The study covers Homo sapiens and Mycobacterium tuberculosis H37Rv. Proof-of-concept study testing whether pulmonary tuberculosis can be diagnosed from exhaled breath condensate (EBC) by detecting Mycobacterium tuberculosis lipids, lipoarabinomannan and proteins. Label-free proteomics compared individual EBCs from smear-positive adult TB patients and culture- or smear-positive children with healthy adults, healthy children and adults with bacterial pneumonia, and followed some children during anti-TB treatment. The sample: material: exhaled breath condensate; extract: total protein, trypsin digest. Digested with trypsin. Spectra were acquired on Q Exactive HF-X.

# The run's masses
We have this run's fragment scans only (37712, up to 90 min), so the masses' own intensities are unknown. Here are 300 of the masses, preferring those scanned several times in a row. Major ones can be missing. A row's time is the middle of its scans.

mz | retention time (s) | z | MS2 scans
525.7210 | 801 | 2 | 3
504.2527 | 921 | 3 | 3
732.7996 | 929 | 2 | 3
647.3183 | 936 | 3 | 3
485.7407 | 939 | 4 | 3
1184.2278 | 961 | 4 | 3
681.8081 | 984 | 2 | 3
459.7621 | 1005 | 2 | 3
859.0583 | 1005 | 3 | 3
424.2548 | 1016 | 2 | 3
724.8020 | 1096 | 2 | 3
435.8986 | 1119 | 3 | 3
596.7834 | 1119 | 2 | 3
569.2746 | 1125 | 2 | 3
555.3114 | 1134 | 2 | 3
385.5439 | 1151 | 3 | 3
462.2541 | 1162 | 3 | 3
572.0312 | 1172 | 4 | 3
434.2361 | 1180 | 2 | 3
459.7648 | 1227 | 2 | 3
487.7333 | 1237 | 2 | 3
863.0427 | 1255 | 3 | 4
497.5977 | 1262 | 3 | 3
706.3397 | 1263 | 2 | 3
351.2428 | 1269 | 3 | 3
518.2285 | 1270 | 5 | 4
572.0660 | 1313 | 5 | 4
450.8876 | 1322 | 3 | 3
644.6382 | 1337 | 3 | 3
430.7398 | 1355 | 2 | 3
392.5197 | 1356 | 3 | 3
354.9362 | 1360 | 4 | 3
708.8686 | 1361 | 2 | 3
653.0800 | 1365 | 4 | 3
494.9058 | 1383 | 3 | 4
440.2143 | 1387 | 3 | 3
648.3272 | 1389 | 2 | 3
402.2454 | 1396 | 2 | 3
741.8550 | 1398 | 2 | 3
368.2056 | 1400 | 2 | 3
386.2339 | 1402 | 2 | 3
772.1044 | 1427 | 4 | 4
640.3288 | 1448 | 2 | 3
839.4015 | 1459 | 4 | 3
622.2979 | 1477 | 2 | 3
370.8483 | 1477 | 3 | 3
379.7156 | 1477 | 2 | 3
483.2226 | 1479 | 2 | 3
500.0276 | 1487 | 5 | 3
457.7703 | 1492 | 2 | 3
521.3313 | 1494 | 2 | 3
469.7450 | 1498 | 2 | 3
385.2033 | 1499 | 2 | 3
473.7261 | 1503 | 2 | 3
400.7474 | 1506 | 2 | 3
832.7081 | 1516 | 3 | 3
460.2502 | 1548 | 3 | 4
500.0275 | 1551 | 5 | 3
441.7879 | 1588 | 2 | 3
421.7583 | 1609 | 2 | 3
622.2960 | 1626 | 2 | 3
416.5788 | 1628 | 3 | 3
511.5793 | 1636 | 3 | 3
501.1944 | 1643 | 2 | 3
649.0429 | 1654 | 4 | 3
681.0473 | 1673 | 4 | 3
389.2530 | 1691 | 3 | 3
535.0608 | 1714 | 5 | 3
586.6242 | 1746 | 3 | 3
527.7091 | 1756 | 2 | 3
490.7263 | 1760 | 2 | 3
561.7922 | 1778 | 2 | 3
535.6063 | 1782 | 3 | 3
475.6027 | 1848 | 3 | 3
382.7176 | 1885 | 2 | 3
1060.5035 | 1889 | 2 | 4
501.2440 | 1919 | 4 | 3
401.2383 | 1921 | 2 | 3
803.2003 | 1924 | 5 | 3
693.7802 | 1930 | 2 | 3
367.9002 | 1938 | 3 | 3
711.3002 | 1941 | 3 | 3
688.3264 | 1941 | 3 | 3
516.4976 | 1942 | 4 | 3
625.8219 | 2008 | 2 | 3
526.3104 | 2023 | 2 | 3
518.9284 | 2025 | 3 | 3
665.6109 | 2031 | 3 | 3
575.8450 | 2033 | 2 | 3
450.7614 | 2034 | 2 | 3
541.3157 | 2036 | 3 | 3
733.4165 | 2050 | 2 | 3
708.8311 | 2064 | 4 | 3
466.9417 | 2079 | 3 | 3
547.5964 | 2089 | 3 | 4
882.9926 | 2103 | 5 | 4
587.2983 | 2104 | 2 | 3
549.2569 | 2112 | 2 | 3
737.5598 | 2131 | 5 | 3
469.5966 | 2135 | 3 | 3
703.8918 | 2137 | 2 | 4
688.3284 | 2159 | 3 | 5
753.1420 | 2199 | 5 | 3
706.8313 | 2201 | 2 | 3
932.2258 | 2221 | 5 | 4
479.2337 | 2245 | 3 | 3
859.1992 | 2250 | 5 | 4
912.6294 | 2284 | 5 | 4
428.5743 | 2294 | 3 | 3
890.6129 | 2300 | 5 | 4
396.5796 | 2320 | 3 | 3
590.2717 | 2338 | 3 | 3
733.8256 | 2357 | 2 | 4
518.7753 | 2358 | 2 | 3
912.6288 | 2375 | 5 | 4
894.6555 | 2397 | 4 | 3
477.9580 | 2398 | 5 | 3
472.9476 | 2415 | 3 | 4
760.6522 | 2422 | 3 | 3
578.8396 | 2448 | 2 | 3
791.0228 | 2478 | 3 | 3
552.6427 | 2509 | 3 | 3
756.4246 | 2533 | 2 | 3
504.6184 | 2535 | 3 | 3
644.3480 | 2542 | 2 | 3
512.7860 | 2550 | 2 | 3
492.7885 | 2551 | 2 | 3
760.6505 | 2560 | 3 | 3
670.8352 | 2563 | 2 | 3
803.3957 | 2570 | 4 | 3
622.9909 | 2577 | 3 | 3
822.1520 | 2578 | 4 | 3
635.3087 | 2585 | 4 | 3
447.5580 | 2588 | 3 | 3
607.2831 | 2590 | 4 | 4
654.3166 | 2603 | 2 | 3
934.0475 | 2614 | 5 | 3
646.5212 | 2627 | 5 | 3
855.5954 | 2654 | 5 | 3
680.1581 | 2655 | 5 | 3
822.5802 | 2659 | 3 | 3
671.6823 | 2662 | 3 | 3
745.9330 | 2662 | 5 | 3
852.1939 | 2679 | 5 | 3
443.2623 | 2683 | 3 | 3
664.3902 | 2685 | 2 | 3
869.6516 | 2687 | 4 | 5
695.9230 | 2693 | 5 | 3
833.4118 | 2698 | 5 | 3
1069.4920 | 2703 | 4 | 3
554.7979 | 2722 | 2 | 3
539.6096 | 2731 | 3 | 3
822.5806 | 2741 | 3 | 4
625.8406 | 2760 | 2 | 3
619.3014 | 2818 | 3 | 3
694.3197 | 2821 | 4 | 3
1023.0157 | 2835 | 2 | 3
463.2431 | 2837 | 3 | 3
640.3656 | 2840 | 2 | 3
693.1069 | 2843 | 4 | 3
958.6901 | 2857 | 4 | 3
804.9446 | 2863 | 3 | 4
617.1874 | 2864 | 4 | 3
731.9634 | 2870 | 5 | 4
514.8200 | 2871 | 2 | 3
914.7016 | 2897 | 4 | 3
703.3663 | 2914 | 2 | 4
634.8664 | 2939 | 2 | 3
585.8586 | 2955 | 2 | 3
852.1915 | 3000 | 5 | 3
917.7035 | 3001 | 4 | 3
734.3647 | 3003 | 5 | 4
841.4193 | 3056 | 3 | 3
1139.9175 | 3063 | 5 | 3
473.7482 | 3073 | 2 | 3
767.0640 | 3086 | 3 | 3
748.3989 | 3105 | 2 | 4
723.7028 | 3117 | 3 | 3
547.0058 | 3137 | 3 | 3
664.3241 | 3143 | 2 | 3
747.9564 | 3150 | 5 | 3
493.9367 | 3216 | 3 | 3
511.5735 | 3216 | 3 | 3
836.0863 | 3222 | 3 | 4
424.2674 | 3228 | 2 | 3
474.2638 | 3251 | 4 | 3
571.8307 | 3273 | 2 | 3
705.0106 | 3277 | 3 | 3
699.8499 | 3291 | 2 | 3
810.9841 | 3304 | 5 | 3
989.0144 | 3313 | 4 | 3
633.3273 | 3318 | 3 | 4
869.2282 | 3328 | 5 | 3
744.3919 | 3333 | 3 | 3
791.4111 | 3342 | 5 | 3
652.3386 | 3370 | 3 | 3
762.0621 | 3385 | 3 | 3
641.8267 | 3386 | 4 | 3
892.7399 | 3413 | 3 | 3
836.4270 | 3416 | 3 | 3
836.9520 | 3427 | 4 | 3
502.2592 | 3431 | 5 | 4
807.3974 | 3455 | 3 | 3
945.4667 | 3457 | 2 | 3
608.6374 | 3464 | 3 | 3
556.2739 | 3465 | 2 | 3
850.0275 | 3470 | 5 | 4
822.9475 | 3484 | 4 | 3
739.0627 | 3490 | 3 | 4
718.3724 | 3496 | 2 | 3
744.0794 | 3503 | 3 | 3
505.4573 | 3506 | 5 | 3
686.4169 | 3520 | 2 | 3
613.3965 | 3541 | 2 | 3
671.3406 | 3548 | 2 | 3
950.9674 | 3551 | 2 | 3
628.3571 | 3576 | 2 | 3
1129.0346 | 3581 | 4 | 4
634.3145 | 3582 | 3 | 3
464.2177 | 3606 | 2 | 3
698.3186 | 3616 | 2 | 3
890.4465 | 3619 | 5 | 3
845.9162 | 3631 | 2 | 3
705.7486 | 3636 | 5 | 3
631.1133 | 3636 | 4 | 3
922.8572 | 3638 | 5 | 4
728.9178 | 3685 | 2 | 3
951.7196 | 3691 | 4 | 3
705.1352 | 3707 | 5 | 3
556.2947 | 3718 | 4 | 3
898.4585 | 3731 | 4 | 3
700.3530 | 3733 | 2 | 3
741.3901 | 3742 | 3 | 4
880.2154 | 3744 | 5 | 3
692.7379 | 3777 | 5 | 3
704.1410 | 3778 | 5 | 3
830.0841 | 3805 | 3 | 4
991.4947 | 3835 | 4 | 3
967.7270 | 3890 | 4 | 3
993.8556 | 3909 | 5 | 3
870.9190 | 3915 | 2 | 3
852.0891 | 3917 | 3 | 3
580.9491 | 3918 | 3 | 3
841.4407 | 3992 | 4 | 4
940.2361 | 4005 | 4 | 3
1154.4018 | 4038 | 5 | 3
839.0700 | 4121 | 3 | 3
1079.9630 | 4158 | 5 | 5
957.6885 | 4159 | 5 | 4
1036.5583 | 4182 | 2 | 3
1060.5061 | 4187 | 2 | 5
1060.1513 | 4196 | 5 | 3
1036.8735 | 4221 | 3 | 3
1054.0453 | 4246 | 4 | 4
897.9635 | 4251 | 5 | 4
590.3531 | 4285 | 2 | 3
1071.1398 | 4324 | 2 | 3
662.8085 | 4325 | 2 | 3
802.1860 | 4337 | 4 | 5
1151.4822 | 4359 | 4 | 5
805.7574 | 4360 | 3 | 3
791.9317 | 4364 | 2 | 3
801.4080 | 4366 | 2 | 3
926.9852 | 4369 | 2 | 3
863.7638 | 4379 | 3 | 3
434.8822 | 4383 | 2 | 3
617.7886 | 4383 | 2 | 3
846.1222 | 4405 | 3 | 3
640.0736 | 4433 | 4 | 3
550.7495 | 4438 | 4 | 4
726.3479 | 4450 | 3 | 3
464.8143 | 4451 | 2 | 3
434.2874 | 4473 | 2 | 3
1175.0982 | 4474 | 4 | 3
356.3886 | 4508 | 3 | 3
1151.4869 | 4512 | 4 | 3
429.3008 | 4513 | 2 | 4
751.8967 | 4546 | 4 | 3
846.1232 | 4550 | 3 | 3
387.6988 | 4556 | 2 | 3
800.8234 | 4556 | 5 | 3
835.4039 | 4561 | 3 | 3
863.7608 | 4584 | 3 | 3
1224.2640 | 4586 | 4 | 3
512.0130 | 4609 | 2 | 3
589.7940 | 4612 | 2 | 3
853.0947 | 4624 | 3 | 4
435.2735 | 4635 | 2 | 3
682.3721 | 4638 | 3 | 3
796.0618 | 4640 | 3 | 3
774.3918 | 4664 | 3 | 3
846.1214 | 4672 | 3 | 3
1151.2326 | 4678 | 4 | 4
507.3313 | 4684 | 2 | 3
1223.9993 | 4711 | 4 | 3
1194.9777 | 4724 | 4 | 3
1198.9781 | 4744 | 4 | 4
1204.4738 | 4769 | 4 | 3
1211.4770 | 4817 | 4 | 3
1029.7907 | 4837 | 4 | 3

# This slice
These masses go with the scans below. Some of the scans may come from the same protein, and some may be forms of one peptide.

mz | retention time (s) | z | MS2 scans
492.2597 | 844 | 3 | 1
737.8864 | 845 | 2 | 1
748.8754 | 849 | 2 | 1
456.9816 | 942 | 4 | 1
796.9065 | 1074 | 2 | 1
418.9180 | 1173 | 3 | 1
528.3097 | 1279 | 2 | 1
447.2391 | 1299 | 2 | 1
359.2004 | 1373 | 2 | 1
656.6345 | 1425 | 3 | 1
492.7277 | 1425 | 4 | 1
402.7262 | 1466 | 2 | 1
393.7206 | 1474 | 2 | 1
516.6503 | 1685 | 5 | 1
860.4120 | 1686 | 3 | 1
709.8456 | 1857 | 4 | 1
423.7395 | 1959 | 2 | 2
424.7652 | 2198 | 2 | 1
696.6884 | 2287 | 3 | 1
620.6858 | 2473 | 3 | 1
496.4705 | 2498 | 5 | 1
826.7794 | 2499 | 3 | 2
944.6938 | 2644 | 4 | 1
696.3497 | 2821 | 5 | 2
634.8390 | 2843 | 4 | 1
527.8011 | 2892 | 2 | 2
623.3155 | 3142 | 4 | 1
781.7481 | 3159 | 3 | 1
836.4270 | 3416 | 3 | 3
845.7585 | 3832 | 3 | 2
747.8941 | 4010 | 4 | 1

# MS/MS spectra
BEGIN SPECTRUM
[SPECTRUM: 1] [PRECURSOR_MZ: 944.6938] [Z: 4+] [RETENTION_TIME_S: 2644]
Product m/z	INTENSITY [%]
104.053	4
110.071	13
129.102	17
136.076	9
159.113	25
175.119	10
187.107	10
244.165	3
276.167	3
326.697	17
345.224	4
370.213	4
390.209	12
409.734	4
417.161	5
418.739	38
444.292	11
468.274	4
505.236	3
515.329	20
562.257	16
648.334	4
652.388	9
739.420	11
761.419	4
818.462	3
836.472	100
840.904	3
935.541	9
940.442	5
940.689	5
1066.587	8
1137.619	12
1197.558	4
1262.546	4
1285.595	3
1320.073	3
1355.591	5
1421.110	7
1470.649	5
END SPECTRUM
Peaks accounted for:
104.05  M immonium
110.07  H immonium
136.08  Y immonium
159.11  int SV-CO
175.12  y(1)
187.11  int SV
326.70  y(6) 2+
345.22  y(3)
370.21  y(7) 2+
409.73  y(8)-H2O 2+
417.16  int SVDD
418.74  y(8) 2+
444.29  y(4)
468.27  y(9) 2+
515.33  y(5)
652.39  y(6)
739.42  y(7)
818.46  y(8)-H2O
836.47  y(8)
935.54  y(9)
940.44  prec-NH3 4+
940.69  prec-NH3 4+ M+1
1262.55  b(11)-NH3
1421.11  b(24) 2+
1470.65  b(25) 2+
Rank 1: NYELLCGDNTRKSVDDYQECYLAM(ox)VPSHAVVAR (0.90)

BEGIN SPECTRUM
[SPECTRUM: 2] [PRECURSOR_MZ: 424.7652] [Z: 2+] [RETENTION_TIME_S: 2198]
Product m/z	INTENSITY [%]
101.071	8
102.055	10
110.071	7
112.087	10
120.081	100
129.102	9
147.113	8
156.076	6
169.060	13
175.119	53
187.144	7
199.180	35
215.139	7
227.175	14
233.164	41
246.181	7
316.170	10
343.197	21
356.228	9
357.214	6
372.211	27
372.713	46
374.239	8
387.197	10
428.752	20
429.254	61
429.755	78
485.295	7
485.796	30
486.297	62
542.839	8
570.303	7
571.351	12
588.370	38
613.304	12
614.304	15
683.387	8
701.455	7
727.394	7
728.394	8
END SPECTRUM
Peaks accounted for:
101.07  Q immonium
120.08  F immonium
129.10  y(1)-H2O
147.11  y(1)
233.16  a(2)
246.18  y(2)
343.20  int TIQ
356.23  y(3)-H2O
357.21  y(3)-NH3
374.24  y(3)
588.37  y(5)
701.46  y(6)
Rank 1: FLTIQVK (0.85)

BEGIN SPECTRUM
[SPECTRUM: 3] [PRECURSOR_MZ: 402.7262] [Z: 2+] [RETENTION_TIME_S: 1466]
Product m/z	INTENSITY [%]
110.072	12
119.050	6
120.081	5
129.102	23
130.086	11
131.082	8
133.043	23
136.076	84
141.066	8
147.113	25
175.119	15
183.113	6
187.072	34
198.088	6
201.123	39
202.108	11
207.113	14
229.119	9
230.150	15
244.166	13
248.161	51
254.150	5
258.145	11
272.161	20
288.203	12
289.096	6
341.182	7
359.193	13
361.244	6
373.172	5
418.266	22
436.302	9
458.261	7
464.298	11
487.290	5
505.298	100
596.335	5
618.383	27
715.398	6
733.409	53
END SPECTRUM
Peaks accounted for:
129.10  y(1)-H2O
130.09  y(1)-NH3
147.11  y(1)
187.07  b(2)
201.12  y(4)-NH3 2+
229.12  int DL
230.15  y(2)-H2O
248.16  y(2)
258.15  int LSG
272.16  a(3)
359.19  int SGIT
361.24  y(3)
373.17  int DLSG
418.27  y(4)
487.29  y(5)-H2O
505.30  y(5)
618.38  y(6)
715.40  y(7)-H2O
733.41  y(7)
Rank 1: ADLSGITK (0.99)

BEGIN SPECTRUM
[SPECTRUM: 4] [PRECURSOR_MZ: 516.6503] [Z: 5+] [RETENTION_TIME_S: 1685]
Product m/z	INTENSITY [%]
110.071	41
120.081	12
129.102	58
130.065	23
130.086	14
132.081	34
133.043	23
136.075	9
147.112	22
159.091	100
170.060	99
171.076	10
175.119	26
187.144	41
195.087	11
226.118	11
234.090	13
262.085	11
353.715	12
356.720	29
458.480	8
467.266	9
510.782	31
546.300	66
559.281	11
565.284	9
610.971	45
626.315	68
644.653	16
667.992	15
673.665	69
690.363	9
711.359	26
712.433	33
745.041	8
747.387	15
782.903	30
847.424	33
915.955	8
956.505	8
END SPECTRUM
Peaks accounted for:
110.07  H immonium
120.08  F immonium
133.04  C(cam) immonium
159.09  W immonium
175.12  y(1)
234.09  int C(cam)T-CO
262.09  int C(cam)T
467.27  y(7) 2+
510.78  y(8) 2+
546.30  y(9) 2+
565.28  y(14) 3+
610.97  y(15) 3+
626.32  y(10) 2+
644.65  y(16) 3+
673.67  y(17) 3+
690.36  y(11) 2+
711.36  y(18) 3+
745.04  y(19) 3+
747.39  y(12) 2+
782.90  y(13) 2+
847.42  y(14) 2+
915.96  y(15) 2+
Rank 1: WC(cam)TISTHEANKC(cam)ASFRENVLR (0.99)

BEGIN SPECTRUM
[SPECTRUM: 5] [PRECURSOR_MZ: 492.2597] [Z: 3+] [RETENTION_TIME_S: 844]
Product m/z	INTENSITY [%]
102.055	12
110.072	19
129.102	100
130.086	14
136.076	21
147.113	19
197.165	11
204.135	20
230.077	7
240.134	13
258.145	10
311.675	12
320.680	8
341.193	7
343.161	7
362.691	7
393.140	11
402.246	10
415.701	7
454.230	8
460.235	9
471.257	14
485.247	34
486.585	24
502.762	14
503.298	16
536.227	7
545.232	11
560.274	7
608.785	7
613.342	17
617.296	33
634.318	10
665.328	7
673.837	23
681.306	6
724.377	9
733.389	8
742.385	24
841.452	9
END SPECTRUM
Peaks accounted for:
102.06  E immonium
110.07  H immonium
129.10  y(1)-H2O
130.09  y(1)-NH3
136.08  Y immonium
147.11  y(1)
204.14  y(2)
230.08  int ND
240.13  int EK-H2O
258.15  int EK
341.19  y(3)
343.16  int IND
362.69  y(7)-H2O 2+
393.14  int NDY
454.23  b(4)-NH3
471.26  b(4)
485.25  y(5)
486.59  prec-NH3 3+
502.76  y(9) 2+
560.27  y(10) 2+
608.79  y(11)-NH3 2+
613.34  y(6)
617.30  y(11) 2+
634.32  b(5)
665.33  y(12)-NH3 2+
673.84  y(12) 2+
724.38  y(7)-H2O
733.39  b(6)
742.39  y(7)
841.45  y(8)
Rank 1: KINDYVEKGSHGK (0.99)

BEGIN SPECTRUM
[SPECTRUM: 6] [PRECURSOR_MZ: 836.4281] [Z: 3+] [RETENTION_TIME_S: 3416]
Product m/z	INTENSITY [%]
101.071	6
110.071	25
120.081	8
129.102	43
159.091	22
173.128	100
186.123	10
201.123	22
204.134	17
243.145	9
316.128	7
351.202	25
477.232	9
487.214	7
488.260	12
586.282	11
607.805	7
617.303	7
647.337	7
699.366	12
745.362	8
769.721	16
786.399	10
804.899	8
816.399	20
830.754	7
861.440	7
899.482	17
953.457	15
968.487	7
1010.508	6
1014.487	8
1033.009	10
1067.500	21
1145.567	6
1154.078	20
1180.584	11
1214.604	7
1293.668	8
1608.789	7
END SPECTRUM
Peaks accounted for:
101.07  Q immonium
110.07  H immonium
120.08  F immonium
129.10  y(1)-H2O
159.09  W immonium
173.13  a(2)
186.12  y(2)-H2O
201.12  b(2)
204.13  y(2)
243.15  int GGK
316.13  int WE
351.20  y(3)
477.23  y(8) 2+
488.26  y(4)
607.81  b(11) 2+
617.30  y(5)
647.34  y(11) 2+
745.36  y(6)
769.72  y(20) 3+
786.40  b(8)
804.90  y(13) 2+
816.40  y(7)
830.75  prec-NH3 3+
861.44  y(14) 2+
899.48  b(9)
953.46  y(8)
968.49  y(16) 2+
1010.51  b(18) 2+
1033.01  y(17) 2+
1067.50  y(9)
1145.57  y(20)-NH3 2+
1154.08  y(20) 2+
1180.58  y(10)
1214.60  b(11)
1293.67  y(11)
1608.79  y(13)
Rank 1: TVGGKEDVIWELLNHAQEHFGK (0.99)

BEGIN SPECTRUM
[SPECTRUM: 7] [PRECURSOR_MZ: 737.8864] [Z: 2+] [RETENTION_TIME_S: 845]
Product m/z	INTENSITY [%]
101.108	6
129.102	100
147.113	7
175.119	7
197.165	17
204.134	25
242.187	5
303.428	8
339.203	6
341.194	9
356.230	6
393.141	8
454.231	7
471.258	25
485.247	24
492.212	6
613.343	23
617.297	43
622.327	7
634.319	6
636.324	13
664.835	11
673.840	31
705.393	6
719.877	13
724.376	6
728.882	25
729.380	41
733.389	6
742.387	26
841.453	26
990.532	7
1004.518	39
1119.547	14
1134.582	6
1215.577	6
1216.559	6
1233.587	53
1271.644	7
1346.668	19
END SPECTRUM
Same neutral mass as scan 5, in a different charge state and at about the same time. The peaks in common include scan 5's y(2), y(3), y(5), y(6), y(7), y(8), y(11) 2+ and y(12) 2+.
Peaks accounted for:
101.11  a(1)
129.10  y(1)-H2O
147.11  y(1)
204.13  y(2)
242.19  b(2)
339.20  b(3)-NH3
341.19  y(3)
356.23  b(3)
393.14  int NDY
454.23  b(4)-NH3
471.26  b(4)
485.25  y(5)
492.21  int NDYV
613.34  y(6)
617.30  y(11) 2+
634.32  b(5)
636.32  b(11) 2+
664.84  b(12) 2+
673.84  y(12) 2+
705.39  a(6)
724.38  y(7)-H2O
728.88  prec-H2O 2+
729.38  prec-NH3 2+
733.39  b(6)
742.39  y(7)
841.45  y(8)
990.53  b(8)
1004.52  y(9)
1119.55  y(10)
1134.58  b(10)
1215.58  y(11)-H2O
1216.56  y(11)-NH3
1233.59  y(11)
1271.64  b(11)
1346.67  y(12)
Rank 1: KINDYVEKGSHGK (0.99)

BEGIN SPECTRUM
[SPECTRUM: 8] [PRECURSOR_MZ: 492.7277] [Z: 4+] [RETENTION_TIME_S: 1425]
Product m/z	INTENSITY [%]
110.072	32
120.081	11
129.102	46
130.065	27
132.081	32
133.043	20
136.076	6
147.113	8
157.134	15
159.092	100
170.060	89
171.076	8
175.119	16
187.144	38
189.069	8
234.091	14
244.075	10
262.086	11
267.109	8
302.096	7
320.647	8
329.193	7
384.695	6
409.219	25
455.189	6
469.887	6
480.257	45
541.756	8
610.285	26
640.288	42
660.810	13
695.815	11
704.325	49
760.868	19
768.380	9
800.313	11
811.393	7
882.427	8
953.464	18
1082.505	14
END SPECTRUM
Compared with scan 4, this peptide measures about 611.33 Da lighter. Recurring here: that scan's y(1). Moved by the same mass, divided by the ion's charge: that scan's y(10) 2+ to 320.65 (y(5) 2+ here), y(11) 2+ to 384.70 (y(6) 2+ here), y(14) 2+ to 541.76 (y(9) 2+ here), y(15) 2+ to 610.29 (y(10) 2+ here), y(17) 3+ to 469.89 (y(12) 3+ here).
Peaks accounted for:
110.07  H immonium
120.08  F immonium
133.04  C(cam) immonium
159.09  W immonium
175.12  y(1)
234.09  int C(cam)T-CO
244.08  int C(cam)T-H2O
262.09  int C(cam)T
267.11  int HE
320.65  y(5) 2+
384.70  y(6) 2+
409.22  y(3)
455.19  int STHE
469.89  y(12) 3+
480.26  y(4)
541.76  y(9) 2+
610.29  y(10) 2+
640.29  y(5)
660.81  y(11) 2+
695.82  y(12)-NH3 2+
704.33  y(12) 2+
760.87  y(13) 2+
768.38  y(6)
811.39  y(14) 2+
882.43  y(7)
953.46  y(8)
1082.51  y(9)
Rank 1: WC(cam)TISTHEANKC(cam)ASFR (0.99)

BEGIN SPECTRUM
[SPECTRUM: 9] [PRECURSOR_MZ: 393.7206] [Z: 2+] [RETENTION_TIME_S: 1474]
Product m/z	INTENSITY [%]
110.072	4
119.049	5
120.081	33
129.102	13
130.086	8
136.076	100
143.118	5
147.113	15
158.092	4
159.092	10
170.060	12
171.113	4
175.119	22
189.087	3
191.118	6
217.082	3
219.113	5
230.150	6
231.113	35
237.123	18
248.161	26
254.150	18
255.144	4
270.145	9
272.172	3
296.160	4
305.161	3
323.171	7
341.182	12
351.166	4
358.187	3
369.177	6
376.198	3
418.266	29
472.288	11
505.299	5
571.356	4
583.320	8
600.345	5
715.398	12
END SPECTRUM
Relative to scan 3, the neutral mass is about 18.01 Da lighter. Recurring here: scan 3's y(1), y(2), y(4) and y(5). Moved by the same mass: scan 3's y(7) to 715.40.
Peaks accounted for:
129.10  y(1)-H2O
130.09  y(1)-NH3
147.11  y(1)
230.15  y(2)-H2O
248.16  y(2)
254.15  a(3)
341.18  a(4)
351.17  b(4)-H2O
369.18  b(4)
418.27  y(4)
505.30  y(5)
715.40  y(7)
Rank 1: AD(-h2o)LSGITK (0.85)

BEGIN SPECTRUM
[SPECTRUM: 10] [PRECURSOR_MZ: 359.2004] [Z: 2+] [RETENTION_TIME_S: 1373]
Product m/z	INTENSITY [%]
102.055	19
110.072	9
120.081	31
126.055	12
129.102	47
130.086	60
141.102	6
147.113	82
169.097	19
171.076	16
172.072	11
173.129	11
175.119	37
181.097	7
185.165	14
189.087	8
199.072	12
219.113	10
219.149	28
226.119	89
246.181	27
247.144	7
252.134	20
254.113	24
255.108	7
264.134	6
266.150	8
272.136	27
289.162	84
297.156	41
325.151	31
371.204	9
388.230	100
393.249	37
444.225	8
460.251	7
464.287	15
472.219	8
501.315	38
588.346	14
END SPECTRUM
Peaks accounted for:
120.08  F immonium
129.10  y(1)-H2O
130.09  y(1)-NH3
147.11  y(1)
226.12  a(3)
246.18  y(2)
254.11  b(3)
297.16  a(4)
325.15  b(4)
393.25  y(3)
444.23  a(5)
464.29  y(4)
472.22  b(5)
Rank 1: GD(-h2o)VAFVK (0.85)

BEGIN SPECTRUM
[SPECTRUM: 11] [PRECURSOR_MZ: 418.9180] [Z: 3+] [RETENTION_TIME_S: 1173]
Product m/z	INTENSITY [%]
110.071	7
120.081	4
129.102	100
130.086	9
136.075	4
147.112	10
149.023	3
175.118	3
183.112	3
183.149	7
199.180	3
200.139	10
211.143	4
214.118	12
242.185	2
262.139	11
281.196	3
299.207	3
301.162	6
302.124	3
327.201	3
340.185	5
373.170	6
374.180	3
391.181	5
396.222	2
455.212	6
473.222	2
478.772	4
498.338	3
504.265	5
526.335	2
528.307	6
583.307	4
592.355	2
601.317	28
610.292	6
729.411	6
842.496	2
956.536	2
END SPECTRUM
Peaks accounted for:
129.10  y(1)-H2O
130.09  y(1)-NH3
147.11  y(1)
183.11  b(2)-NH3
183.15  int PL-CO
200.14  b(2)
211.14  int PL
214.12  int VN
242.19  int IK
262.14  y(2)
281.20  b(3)-H2O
299.21  b(3)
301.16  y(5) 2+
327.20  int VNI
340.19  int PLE
373.17  y(3)-H2O
391.18  y(3)
396.22  b(4)-NH3
455.21  int PLED
478.77  y(8) 2+
498.34  a(5)
504.27  y(4)
526.34  b(5)
528.31  y(9) 2+
583.31  y(5)-H2O
592.36  y(10) 2+
601.32  y(5)
729.41  y(6)
842.50  y(7)
956.54  y(8)
Rank 1: AKVNIKPLEDK (0.99)
Protein: Co-chaperonin GroES (groES, P9WPE5, Mycobacterium tuberculosis)

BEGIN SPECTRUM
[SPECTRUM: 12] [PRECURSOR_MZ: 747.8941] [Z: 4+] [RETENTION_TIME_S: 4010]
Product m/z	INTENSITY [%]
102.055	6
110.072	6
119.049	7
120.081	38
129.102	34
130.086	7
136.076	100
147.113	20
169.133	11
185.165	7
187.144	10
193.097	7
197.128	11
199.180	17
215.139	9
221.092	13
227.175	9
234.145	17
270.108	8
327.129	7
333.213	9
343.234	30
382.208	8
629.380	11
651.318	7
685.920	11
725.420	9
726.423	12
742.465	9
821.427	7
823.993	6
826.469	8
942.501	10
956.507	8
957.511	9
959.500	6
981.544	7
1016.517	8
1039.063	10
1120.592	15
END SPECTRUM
Peaks accounted for:
102.06  E immonium
129.10  y(1)-H2O
130.09  y(1)-NH3
136.08  Y immonium
147.11  y(1)
193.10  a(2)
199.18  int LI-CO
221.09  b(2)
227.18  int LI
234.15  y(2)
333.21  y(3)
629.38  y(12) 2+
685.92  y(13) 2+
742.47  y(14) 2+
823.99  y(15) 2+
942.50  y(26) 3+
981.54  y(18) 2+
1039.06  y(19) 2+
1120.59  y(20) 2+
Rank 1: YGGTEIKYN(deam)GEEYLILSARDVLAVVSK (0.90)
Protein: Co-chaperonin GroES (groES, P9WPE5, Mycobacterium tuberculosis)

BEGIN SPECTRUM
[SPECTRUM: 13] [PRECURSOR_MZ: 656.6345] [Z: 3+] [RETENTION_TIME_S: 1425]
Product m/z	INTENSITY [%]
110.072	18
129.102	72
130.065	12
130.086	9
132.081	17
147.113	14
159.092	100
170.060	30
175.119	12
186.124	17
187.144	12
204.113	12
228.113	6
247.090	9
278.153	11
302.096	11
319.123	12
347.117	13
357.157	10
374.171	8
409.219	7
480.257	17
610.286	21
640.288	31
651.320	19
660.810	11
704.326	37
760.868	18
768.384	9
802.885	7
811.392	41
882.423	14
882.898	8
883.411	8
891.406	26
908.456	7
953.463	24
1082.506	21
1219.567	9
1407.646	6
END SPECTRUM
The same neutral mass as scan 8, at another charge and at about the same time. Recurring here: scan 8's y(7), y(8), y(9), y(10) 2+, y(11) 2+, y(12) 2+, y(13) 2+ and y(14) 2+.
Peaks accounted for:
110.07  H immonium
159.09  W immonium
175.12  y(1)
319.12  a(2)
347.12  b(2)
409.22  y(3)
480.26  y(4)
610.29  y(10) 2+
640.29  y(5)
660.81  y(11) 2+
704.33  y(12) 2+
760.87  y(13) 2+
768.38  y(6)
802.89  y(14)-NH3 2+
811.39  y(14) 2+
882.42  y(7)
882.90  y(15)-NH3 2+
891.41  y(15) 2+
953.46  y(8)
1082.51  y(9)
1219.57  y(10)
1407.65  y(12)
Rank 1: WC(cam)TISTHEANKC(cam)ASFR (0.99)

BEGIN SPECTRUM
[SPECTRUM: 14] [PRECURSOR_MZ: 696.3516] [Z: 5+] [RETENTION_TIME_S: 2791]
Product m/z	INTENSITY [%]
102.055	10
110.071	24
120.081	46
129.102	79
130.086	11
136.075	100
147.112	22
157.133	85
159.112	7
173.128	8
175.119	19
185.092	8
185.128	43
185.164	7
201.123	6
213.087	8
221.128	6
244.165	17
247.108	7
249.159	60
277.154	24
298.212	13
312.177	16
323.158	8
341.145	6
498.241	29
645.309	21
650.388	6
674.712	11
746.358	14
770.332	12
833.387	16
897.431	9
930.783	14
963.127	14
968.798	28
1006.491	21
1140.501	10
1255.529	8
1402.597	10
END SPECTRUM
Peaks accounted for:
102.06  E immonium
110.07  H immonium
120.08  F immonium
136.08  Y immonium
157.13  a(2)
175.12  y(1)
185.13  b(2)
249.16  int LY-CO
277.15  int LY
298.21  b(3)
312.18  y(2)
323.16  y(5) 2+
498.24  y(4)
645.31  y(5)
746.36  y(6)
770.33  y(13) 2+
833.39  y(7)
930.78  y(23) 3+
968.80  y(24) 3+
1006.49  y(25) 3+
1140.50  y(10)
1255.53  y(11)
1402.60  y(12)
Rank 1: AILYLNTGYQRQLLYKHFDGSYSTFGEHR (0.99)

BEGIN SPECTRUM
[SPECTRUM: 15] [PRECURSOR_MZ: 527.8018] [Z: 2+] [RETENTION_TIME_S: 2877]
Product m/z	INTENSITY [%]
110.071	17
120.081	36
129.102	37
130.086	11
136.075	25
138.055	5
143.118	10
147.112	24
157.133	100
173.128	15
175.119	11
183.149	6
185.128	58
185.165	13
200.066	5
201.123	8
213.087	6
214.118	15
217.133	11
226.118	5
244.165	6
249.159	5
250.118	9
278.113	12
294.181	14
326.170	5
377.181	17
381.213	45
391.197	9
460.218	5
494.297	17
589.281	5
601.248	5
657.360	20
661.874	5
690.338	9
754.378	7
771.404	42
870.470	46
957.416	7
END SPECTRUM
Peaks accounted for:
120.08  F immonium
129.10  y(1)-H2O
130.09  y(1)-NH3
136.08  Y immonium
147.11  y(1)
157.13  a(2)
173.13  int IS-CO
185.13  b(2)
201.12  int IS
214.12  int VN
250.12  int NY-CO
278.11  int NY
294.18  y(2)
377.18  int VNY
381.21  y(3)
391.20  int NYI
494.30  y(4)
657.36  y(5)
754.38  y(6)-NH3
771.40  y(6)
870.47  y(7)
Rank 1: ALVNYISFK (0.99)

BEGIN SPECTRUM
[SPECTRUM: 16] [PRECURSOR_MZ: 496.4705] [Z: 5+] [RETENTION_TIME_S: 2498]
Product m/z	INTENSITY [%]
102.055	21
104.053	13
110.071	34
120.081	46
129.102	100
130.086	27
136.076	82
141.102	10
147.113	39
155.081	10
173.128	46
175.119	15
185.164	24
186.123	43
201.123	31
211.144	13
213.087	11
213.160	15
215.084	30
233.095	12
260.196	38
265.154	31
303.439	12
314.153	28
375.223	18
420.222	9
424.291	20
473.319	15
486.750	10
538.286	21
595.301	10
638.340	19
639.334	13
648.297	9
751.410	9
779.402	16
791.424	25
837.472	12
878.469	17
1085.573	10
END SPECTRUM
Peaks accounted for:
102.06  E immonium
110.07  H immonium
129.10  y(1)-H2O
130.09  y(1)-NH3
136.08  Y immonium
147.11  y(1)
260.20  y(2)
375.22  y(3)
486.75  b(9) 2+
538.29  y(4)
639.33  y(5)
1085.57  b(10)
Rank 1: KYASSANLHLPKLSISETYDLK (0.90)

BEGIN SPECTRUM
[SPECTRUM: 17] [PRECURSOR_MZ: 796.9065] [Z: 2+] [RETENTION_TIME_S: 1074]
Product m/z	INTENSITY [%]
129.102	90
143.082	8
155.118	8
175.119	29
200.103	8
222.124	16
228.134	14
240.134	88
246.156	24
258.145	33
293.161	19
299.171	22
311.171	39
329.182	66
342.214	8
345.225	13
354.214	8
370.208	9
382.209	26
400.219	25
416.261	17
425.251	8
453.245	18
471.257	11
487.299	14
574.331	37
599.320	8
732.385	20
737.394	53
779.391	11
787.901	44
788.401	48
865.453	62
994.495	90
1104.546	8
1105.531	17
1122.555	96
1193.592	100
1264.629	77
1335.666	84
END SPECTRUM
Peaks accounted for:
143.08  int AA
175.12  y(1)
200.10  int AQ
240.13  b(2)-H2O
246.16  y(2)
258.15  b(2)
311.17  b(3)-H2O
329.18  b(3)
342.21  int KAAA
345.23  y(3)
382.21  b(4)-H2O
400.22  b(4)
416.26  y(4)
453.25  b(5)-H2O
471.26  b(5)
487.30  y(5)
574.33  y(6)
599.32  b(6)
732.39  y(14) 2+
737.39  y(7)
787.90  prec-H2O 2+
788.40  prec-H2O 2+ M+1
865.45  y(8)
994.50  y(9)
1104.55  y(10)-H2O
1105.53  y(10)-NH3
1122.56  y(10)
1193.59  y(11)
1264.63  y(12)
1335.67  y(13)
Rank 1: EKAAAQEQYSAAVAR (0.99)

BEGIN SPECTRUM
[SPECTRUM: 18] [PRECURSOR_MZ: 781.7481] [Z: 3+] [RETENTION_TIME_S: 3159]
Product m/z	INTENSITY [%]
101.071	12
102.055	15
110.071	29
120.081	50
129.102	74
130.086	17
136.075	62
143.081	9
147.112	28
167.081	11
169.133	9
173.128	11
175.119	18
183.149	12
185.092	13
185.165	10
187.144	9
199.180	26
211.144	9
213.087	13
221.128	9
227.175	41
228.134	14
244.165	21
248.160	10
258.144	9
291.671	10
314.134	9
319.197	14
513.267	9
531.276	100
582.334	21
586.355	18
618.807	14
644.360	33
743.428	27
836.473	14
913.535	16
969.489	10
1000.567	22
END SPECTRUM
Peaks accounted for:
101.07  Q immonium
102.06  E immonium
129.10  y(1)-H2O
130.09  y(1)-NH3
147.11  y(1)
199.18  a(2)
227.18  b(2)
258.14  int SGL
314.13  int PDT
319.20  y(3)
513.27  y(5)-H2O
531.28  y(5)
644.36  y(6)
743.43  y(7)
913.54  y(9)
969.49  b(9)
1000.57  y(10)
Rank 1: ILVQAN(deam)EAETTTASGLVIPDTAK (0.65) or ILVQ(deam)ANEAETTTASGLVIPDTAK (0.20)
Protein: Co-chaperonin GroES (groES, P9WPE5, Mycobacterium tuberculosis)

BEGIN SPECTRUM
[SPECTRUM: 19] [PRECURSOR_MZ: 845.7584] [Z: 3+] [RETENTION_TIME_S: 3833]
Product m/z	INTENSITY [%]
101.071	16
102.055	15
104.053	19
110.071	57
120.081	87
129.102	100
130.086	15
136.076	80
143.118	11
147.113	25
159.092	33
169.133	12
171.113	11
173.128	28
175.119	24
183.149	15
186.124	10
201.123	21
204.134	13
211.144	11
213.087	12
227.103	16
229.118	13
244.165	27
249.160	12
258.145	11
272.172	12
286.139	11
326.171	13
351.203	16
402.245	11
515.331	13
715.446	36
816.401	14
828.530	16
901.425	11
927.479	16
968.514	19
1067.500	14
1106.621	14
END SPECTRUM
Peaks accounted for: none
Rank 1: unknown

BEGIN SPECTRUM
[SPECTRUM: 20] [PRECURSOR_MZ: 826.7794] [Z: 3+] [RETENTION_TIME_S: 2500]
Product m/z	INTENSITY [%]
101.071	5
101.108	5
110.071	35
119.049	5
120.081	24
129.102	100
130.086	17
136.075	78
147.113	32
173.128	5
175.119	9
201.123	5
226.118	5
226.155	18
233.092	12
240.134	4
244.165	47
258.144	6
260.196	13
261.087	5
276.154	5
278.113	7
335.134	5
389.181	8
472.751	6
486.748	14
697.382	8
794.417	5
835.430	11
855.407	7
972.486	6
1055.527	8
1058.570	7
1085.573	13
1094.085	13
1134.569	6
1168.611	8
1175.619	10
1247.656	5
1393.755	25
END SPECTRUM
Same neutral mass as scan 16, at another charge and at about the same time. Recurring here: scan 16's b(9) 2+, b(10), y(1) and y(2).
Peaks accounted for:
101.11  a(1)
110.07  H immonium
129.10  y(1)-H2O
130.09  y(1)-NH3
136.08  Y immonium
147.11  y(1)
173.13  int LS-CO
201.12  int LS
226.16  int PK
260.20  y(2)
486.75  b(9) 2+
697.38  y(12) 2+
835.43  b(8)
855.41  y(7)
972.49  b(9)
1055.53  y(9)
1058.57  y(19) 2+
1085.57  b(10)
1094.09  y(20) 2+
1168.61  y(10)
1175.62  y(21) 2+
1393.76  y(12)
Rank 1: KYASSANLHLPKLSISETYDLK (0.99)

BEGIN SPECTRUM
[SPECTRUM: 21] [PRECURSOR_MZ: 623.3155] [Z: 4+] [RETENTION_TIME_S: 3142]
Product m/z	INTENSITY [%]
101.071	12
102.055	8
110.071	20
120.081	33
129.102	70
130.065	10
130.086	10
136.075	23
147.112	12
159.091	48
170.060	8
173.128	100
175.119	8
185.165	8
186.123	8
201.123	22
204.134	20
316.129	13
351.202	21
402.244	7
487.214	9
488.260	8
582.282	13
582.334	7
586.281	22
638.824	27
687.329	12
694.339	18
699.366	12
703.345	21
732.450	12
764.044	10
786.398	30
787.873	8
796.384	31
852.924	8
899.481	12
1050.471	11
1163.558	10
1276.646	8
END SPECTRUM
Peaks accounted for:
101.07  Q immonium
102.06  E immonium
110.07  H immonium
120.08  F immonium
129.10  y(1)-H2O
130.09  y(1)-NH3
147.11  y(1)
159.09  W immonium
173.13  a(2)
186.12  y(2)-H2O
201.12  b(2)
204.13  y(2)
316.13  int WE
351.20  y(3)
488.26  y(4)
582.28  y(10) 2+
638.82  y(11) 2+
687.33  b(7)
694.34  y(12)-H2O 2+
703.35  y(12) 2+
764.04  y(20) 3+
786.40  b(8)
787.87  y(13)-NH3 2+
796.38  y(13) 2+
852.92  y(14) 2+
899.48  b(9)
1050.47  y(9)
1163.56  y(10)
1276.65  y(11)
Rank 1: TVGGKEDVIWELLN(-nh3)HAQEHFGK (0.40) or TVGGKEDVIWELLNHAQ(-nh3)EHFGK (0.30)

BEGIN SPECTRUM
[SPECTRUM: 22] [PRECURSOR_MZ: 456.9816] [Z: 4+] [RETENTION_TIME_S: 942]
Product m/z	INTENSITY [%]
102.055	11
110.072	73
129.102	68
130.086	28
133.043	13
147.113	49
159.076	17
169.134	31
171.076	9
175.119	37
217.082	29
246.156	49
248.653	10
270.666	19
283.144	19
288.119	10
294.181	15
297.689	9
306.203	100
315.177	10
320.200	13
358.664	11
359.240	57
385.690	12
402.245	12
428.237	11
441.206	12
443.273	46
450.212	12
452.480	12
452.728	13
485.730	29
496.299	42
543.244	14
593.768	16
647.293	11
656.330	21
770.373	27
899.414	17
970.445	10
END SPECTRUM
Peaks accounted for:
102.06  E immonium
110.07  H immonium
133.04  C(cam) immonium
159.08  b(2)
175.12  y(1)
217.08  int TD
246.16  y(2)
248.65  y(4) 2+
270.67  b(5) 2+
288.12  int TDA
315.18  b(3)
320.20  b(6) 2+
359.24  y(3)
385.69  y(6) 2+
428.24  b(8) 2+
441.21  y(7)-H2O 2+
443.27  b(4)
450.21  y(7) 2+
452.48  prec-H2O 4+
452.73  prec-NH3 4+
485.73  y(8) 2+
496.30  y(4)
543.24  y(9) 2+
593.77  y(10) 2+
656.33  y(5)
770.37  y(6)
899.41  y(7)
970.45  y(8)
Rank 1: GTRKPVTDAENC(cam)HLAR (0.99)

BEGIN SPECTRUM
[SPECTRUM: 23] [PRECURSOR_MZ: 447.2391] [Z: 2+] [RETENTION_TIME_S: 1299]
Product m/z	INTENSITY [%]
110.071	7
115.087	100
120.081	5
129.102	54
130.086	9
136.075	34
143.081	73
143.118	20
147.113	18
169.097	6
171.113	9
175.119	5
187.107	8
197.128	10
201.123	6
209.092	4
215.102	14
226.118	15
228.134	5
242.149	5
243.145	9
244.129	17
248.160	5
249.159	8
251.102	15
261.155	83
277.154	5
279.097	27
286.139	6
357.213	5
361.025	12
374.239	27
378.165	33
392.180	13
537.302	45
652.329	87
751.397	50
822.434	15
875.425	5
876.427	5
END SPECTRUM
Peaks accounted for:
115.09  a(2)
129.10  y(1)-H2O
130.09  y(1)-NH3
136.08  Y immonium
143.08  b(2)
143.12  int AV-CO
147.11  y(1)
171.11  int AV
187.11  int VD-CO
215.10  int VD
228.13  int IN
242.15  b(3)
243.15  y(2)-H2O
244.13  y(2)-NH3
249.16  int YI-CO
251.10  int DY-CO
261.16  y(2)
277.15  int YI
279.10  int DY
286.14  int AVD
357.21  y(3)-NH3
374.24  y(3)
378.17  int VDY
392.18  int DYI
537.30  y(4)
652.33  y(5)
751.40  y(6)
822.43  y(7)
Rank 1: AAVDYINK (0.99)

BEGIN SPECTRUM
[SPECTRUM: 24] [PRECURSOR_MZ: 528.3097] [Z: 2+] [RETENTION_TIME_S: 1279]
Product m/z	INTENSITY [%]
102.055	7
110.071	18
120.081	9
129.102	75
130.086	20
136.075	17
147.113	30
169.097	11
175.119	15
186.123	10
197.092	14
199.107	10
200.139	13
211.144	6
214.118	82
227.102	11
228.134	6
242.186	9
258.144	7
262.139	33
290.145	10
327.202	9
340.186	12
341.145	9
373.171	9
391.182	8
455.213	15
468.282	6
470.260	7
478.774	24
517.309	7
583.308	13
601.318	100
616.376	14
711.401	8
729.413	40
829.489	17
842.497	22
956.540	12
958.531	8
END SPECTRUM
Against scan 11, this peptide measures about 199.13 Da lighter. Recurring here: scan 11's y(1), y(2), y(3), y(5), y(6), y(7), y(8) and y(8) 2+. Moved by the same mass: scan 11's b(5) to 327.20 (b(3) here).
Peaks accounted for:
102.06  E immonium
129.10  y(1)-H2O
130.09  y(1)-NH3
147.11  y(1)
186.12  a(2)
197.09  b(2)-NH3
200.14  int NI-CO
211.14  int PL
214.12  b(2)
228.13  int NI
242.19  int IK
262.14  y(2)
327.20  b(3)
340.19  int PLE
373.17  y(3)-H2O
391.18  y(3)
455.21  int PLED
468.28  int KPLE
470.26  y(8)-NH3 2+
478.77  y(8) 2+
583.31  y(5)-H2O
601.32  y(5)
711.40  y(6)-H2O
729.41  y(6)
842.50  y(7)
956.54  y(8)
Rank 1: VNIKPLEDK (0.99)
Protein: Co-chaperonin GroES (groES, P9WPE5, Mycobacterium tuberculosis)

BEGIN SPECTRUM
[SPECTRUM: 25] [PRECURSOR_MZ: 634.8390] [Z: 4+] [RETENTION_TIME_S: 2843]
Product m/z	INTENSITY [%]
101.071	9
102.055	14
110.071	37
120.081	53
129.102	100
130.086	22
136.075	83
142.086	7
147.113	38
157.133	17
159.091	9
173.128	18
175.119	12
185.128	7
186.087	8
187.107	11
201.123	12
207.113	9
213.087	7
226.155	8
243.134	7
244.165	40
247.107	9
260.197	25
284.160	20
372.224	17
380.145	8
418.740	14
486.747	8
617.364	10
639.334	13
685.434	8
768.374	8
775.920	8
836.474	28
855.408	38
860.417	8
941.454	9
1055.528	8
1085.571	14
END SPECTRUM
Peaks accounted for:
102.06  E immonium
110.07  H immonium
129.10  y(1)-H2O
130.09  y(1)-NH3
136.08  Y immonium
147.11  y(1)
260.20  y(2)
380.15  int TYD
486.75  b(9) 2+
639.33  y(5)
768.37  y(6)
775.92  b(14)-H2O 2+
855.41  y(7)
1055.53  y(9)
1085.57  b(10)
Rank 1: KYASSANLHLPK(cm)LSISETYDLK (0.35)

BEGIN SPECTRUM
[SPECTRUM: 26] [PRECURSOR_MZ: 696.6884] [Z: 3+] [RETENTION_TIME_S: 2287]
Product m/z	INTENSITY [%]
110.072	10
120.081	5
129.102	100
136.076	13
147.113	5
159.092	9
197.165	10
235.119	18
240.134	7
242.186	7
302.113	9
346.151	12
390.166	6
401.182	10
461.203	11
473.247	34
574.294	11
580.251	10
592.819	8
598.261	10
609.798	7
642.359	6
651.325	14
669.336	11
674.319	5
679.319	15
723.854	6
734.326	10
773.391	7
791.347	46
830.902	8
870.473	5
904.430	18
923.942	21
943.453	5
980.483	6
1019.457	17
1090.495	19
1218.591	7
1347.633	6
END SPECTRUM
Peaks accounted for:
159.09  W immonium
242.19  b(2)
302.11  int WD
401.18  int WDV
473.25  y(5)
574.29  y(6)
592.82  b(10) 2+
609.80  y(12) 2+
642.36  b(5)
674.32  y(13) 2+
723.85  y(14) 2+
734.33  y(7)
773.39  y(15) 2+
791.35  y(8)
830.90  y(16) 2+
870.47  b(7)
904.43  y(9)
923.94  y(17) 2+
980.48  y(18) 2+
1019.46  y(10)
1090.50  y(11)
1218.59  y(12)
1347.63  y(13)
Rank 1: KIWDVVEKADIGC(cam)TPGSGR (0.99)

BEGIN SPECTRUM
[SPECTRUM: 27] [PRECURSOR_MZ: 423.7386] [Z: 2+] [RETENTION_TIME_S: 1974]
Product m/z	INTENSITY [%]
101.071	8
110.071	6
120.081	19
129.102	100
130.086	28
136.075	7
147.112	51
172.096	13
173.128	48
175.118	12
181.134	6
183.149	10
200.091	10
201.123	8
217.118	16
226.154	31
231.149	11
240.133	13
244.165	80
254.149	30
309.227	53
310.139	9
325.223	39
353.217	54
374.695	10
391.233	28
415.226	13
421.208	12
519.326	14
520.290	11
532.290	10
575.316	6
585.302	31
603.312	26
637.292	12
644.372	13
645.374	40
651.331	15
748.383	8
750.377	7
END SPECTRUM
Peaks accounted for:
120.08  F immonium
129.10  y(1)-H2O
130.09  y(1)-NH3
147.11  y(1)
226.15  b(2)
244.17  y(2)
391.23  y(3)
415.23  prec-NH3 2+
575.32  a(5)
585.30  b(5)-H2O
603.31  b(5)
Rank 1: KPETFPK (0.95)
Protein: Tripartite motif-containing protein 5 (TRIM5, Q9C035)

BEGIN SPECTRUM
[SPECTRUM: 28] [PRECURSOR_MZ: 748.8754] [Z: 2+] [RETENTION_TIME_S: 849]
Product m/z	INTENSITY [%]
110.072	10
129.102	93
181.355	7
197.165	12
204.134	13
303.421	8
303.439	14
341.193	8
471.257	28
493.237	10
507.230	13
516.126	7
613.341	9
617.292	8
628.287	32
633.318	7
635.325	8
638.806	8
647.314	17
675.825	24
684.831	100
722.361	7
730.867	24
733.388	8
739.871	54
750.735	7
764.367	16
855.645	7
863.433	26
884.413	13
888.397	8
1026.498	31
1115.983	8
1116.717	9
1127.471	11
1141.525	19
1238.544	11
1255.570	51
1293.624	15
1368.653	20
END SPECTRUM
Against scan 7, this peptide measures about 21.98 Da heavier. Shared peaks include scan 7's b(4), b(6), y(2), y(3) and y(6). Moved by the same mass, divided by the ion's charge: that scan's b(11) to 1293.62, b(11) 2+ to 647.31, b(12) 2+ to 675.83, y(7) to 764.37, y(8) to 863.43.
Peaks accounted for:
110.07  H immonium
129.10  y(1)-H2O
204.13  y(2)
341.19  y(3)
471.26  b(4)
613.34  y(6)
617.29  b(5)-NH3
628.29  y(11) 2+
638.81  b(11)-NH3 2+
647.31  b(11) 2+
675.83  b(12) 2+
684.83  y(12) 2+
733.39  b(6)
739.87  prec-H2O 2+
764.37  y(7)
863.43  y(8)
884.41  b(7)
1026.50  y(9)
1141.53  y(10)
1238.54  y(11)-NH3
1255.57  y(11)
1293.62  b(11)
1368.65  y(12)
Rank 1: KINDYVEKGSHGK with a sodium ion in place of a proton (+21.982 Da); the site is not settled (0.90)

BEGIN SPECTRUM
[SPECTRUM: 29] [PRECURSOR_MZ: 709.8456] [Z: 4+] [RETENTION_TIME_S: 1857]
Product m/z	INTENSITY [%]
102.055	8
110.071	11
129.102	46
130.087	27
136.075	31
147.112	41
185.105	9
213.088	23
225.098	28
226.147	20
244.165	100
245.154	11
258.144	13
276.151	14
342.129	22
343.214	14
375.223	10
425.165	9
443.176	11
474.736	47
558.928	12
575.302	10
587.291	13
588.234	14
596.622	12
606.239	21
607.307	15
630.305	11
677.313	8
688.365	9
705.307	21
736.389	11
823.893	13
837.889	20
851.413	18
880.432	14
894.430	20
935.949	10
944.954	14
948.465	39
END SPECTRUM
Peaks accounted for: none
Rank 1: no peptide assigned

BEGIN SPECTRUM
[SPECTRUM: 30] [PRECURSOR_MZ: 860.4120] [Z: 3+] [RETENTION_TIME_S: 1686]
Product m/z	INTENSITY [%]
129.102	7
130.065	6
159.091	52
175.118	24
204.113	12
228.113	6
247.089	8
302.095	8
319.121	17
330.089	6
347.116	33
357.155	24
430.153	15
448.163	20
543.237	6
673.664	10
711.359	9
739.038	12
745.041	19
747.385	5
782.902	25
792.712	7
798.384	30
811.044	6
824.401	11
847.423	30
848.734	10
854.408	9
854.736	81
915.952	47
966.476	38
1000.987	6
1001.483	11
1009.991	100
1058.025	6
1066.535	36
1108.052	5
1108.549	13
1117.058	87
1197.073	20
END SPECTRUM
The same neutral mass as scan 4, in a different charge state and at about the same time. Recurring here: scan 4's y(1), y(12) 2+, y(13) 2+, y(14) 2+, y(15) 2+, y(18) 3+ and y(19) 3+.
Peaks accounted for:
159.09  W immonium
175.12  y(1)
319.12  a(2)
347.12  b(2)
430.15  b(3)-H2O
448.16  b(3)
543.24  b(4)-H2O
711.36  y(18) 3+
745.04  y(19) 3+
747.39  y(12) 2+
782.90  y(13) 2+
798.38  y(20) 3+
847.42  y(14) 2+
854.41  prec-H2O 3+
854.74  prec-NH3 3+
915.95  y(15) 2+
966.48  y(16) 2+
1000.99  y(17)-H2O 2+
1001.48  y(17)-NH3 2+
1009.99  y(17) 2+
1058.03  y(18)-NH3 2+
1066.54  y(18) 2+
1108.05  y(19)-H2O 2+
1108.55  y(19)-NH3 2+
1117.06  y(19) 2+
1197.07  y(20) 2+
Rank 1: WC(cam)TISTHEANKC(cam)ASFRENVLR (0.99)

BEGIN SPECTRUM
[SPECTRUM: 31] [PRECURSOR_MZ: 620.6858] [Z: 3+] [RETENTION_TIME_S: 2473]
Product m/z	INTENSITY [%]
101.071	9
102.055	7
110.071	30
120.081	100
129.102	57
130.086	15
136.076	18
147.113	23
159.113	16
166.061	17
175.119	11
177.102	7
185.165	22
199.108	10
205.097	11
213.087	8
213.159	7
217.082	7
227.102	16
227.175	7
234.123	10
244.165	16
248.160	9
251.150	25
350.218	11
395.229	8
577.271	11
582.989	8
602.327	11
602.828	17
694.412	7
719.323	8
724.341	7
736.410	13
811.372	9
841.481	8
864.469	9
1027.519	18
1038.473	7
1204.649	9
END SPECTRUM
Peaks accounted for:
101.07  Q immonium
110.07  H immonium
120.08  F immonium
129.10  y(1)-H2O
130.09  y(1)-NH3
147.11  y(1)
248.16  y(2)
251.15  b(2)
350.22  b(3)
395.23  y(3)
582.99  y(15) 3+
694.41  y(6)
841.48  y(7)
Rank 1: IHVLKQDGQFSVLFTK (0.90)

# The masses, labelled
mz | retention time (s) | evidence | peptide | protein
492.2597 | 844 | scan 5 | KINDYVEKGSHGK | -
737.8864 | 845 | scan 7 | KINDYVEKGSHGK | -
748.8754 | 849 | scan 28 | KINDYVEKGSHGK with a sodium ion in place of a proton (+21.982 Da); the site is not settled | -
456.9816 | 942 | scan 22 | GTRKPVTDAENC(cam)HLAR | -
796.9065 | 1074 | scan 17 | EKAAAQEQYSAAVAR | -
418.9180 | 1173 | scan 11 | AKVNIKPLEDK | groES
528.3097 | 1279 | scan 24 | VNIKPLEDK | groES
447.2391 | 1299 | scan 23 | AAVDYINK | -
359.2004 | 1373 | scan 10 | GD(-h2o)VAFVK | -
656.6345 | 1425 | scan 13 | WC(cam)TISTHEANKC(cam)ASFR | -
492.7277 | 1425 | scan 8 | WC(cam)TISTHEANKC(cam)ASFR | -
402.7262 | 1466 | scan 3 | ADLSGITK | -
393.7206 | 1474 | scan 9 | AD(-h2o)LSGITK | -
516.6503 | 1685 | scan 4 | WC(cam)TISTHEANKC(cam)ASFRENVLR | -
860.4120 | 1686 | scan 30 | WC(cam)TISTHEANKC(cam)ASFRENVLR | -
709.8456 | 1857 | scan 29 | unknown | -
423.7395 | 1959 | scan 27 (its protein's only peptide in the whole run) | KPETFPK | TRIM5 (rests on one peptide)
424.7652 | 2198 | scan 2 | FLTIQVK | -
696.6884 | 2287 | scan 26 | KIWDVVEKADIGC(cam)TPGSGR | -
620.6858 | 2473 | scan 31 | IHVLKQDGQFSVLFTK | -
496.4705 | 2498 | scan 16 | KYASSANLHLPKLSISETYDLK | -
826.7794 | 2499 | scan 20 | KYASSANLHLPKLSISETYDLK | -
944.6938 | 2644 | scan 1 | NYELLCGDNTRKSVDDYQECYLAM(ox)VPSHAVVAR | -
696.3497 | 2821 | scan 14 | AILYLNTGYQRQLLYKHFDGSYSTFGEHR | -
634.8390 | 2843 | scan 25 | KYASSANLHLPK(cm)LSISETYDLK (only a guess) | -
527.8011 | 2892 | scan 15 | ALVNYISFK | -
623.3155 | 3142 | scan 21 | TVGGKEDVIWELLN(-nh3)HAQEHFGK (only a guess) | -
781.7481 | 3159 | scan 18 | ILVQAN(deam)EAETTTASGLVIPDTAK (site uncertain) | groES
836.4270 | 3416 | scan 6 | TVGGKEDVIWELLNHAQEHFGK | -
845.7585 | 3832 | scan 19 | unknown | -
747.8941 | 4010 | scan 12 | YGGTEIKYN(deam)GEEYLILSARDVLAVVSK | groES

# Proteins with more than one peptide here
- Scans 11, 12, 18 and 24: 4 peptides of Co-chaperonin GroES (groES, P9WPE5, Mycobacterium tuberculosis). These scans cover residues 2-35 and 74-100 of its 100 residues.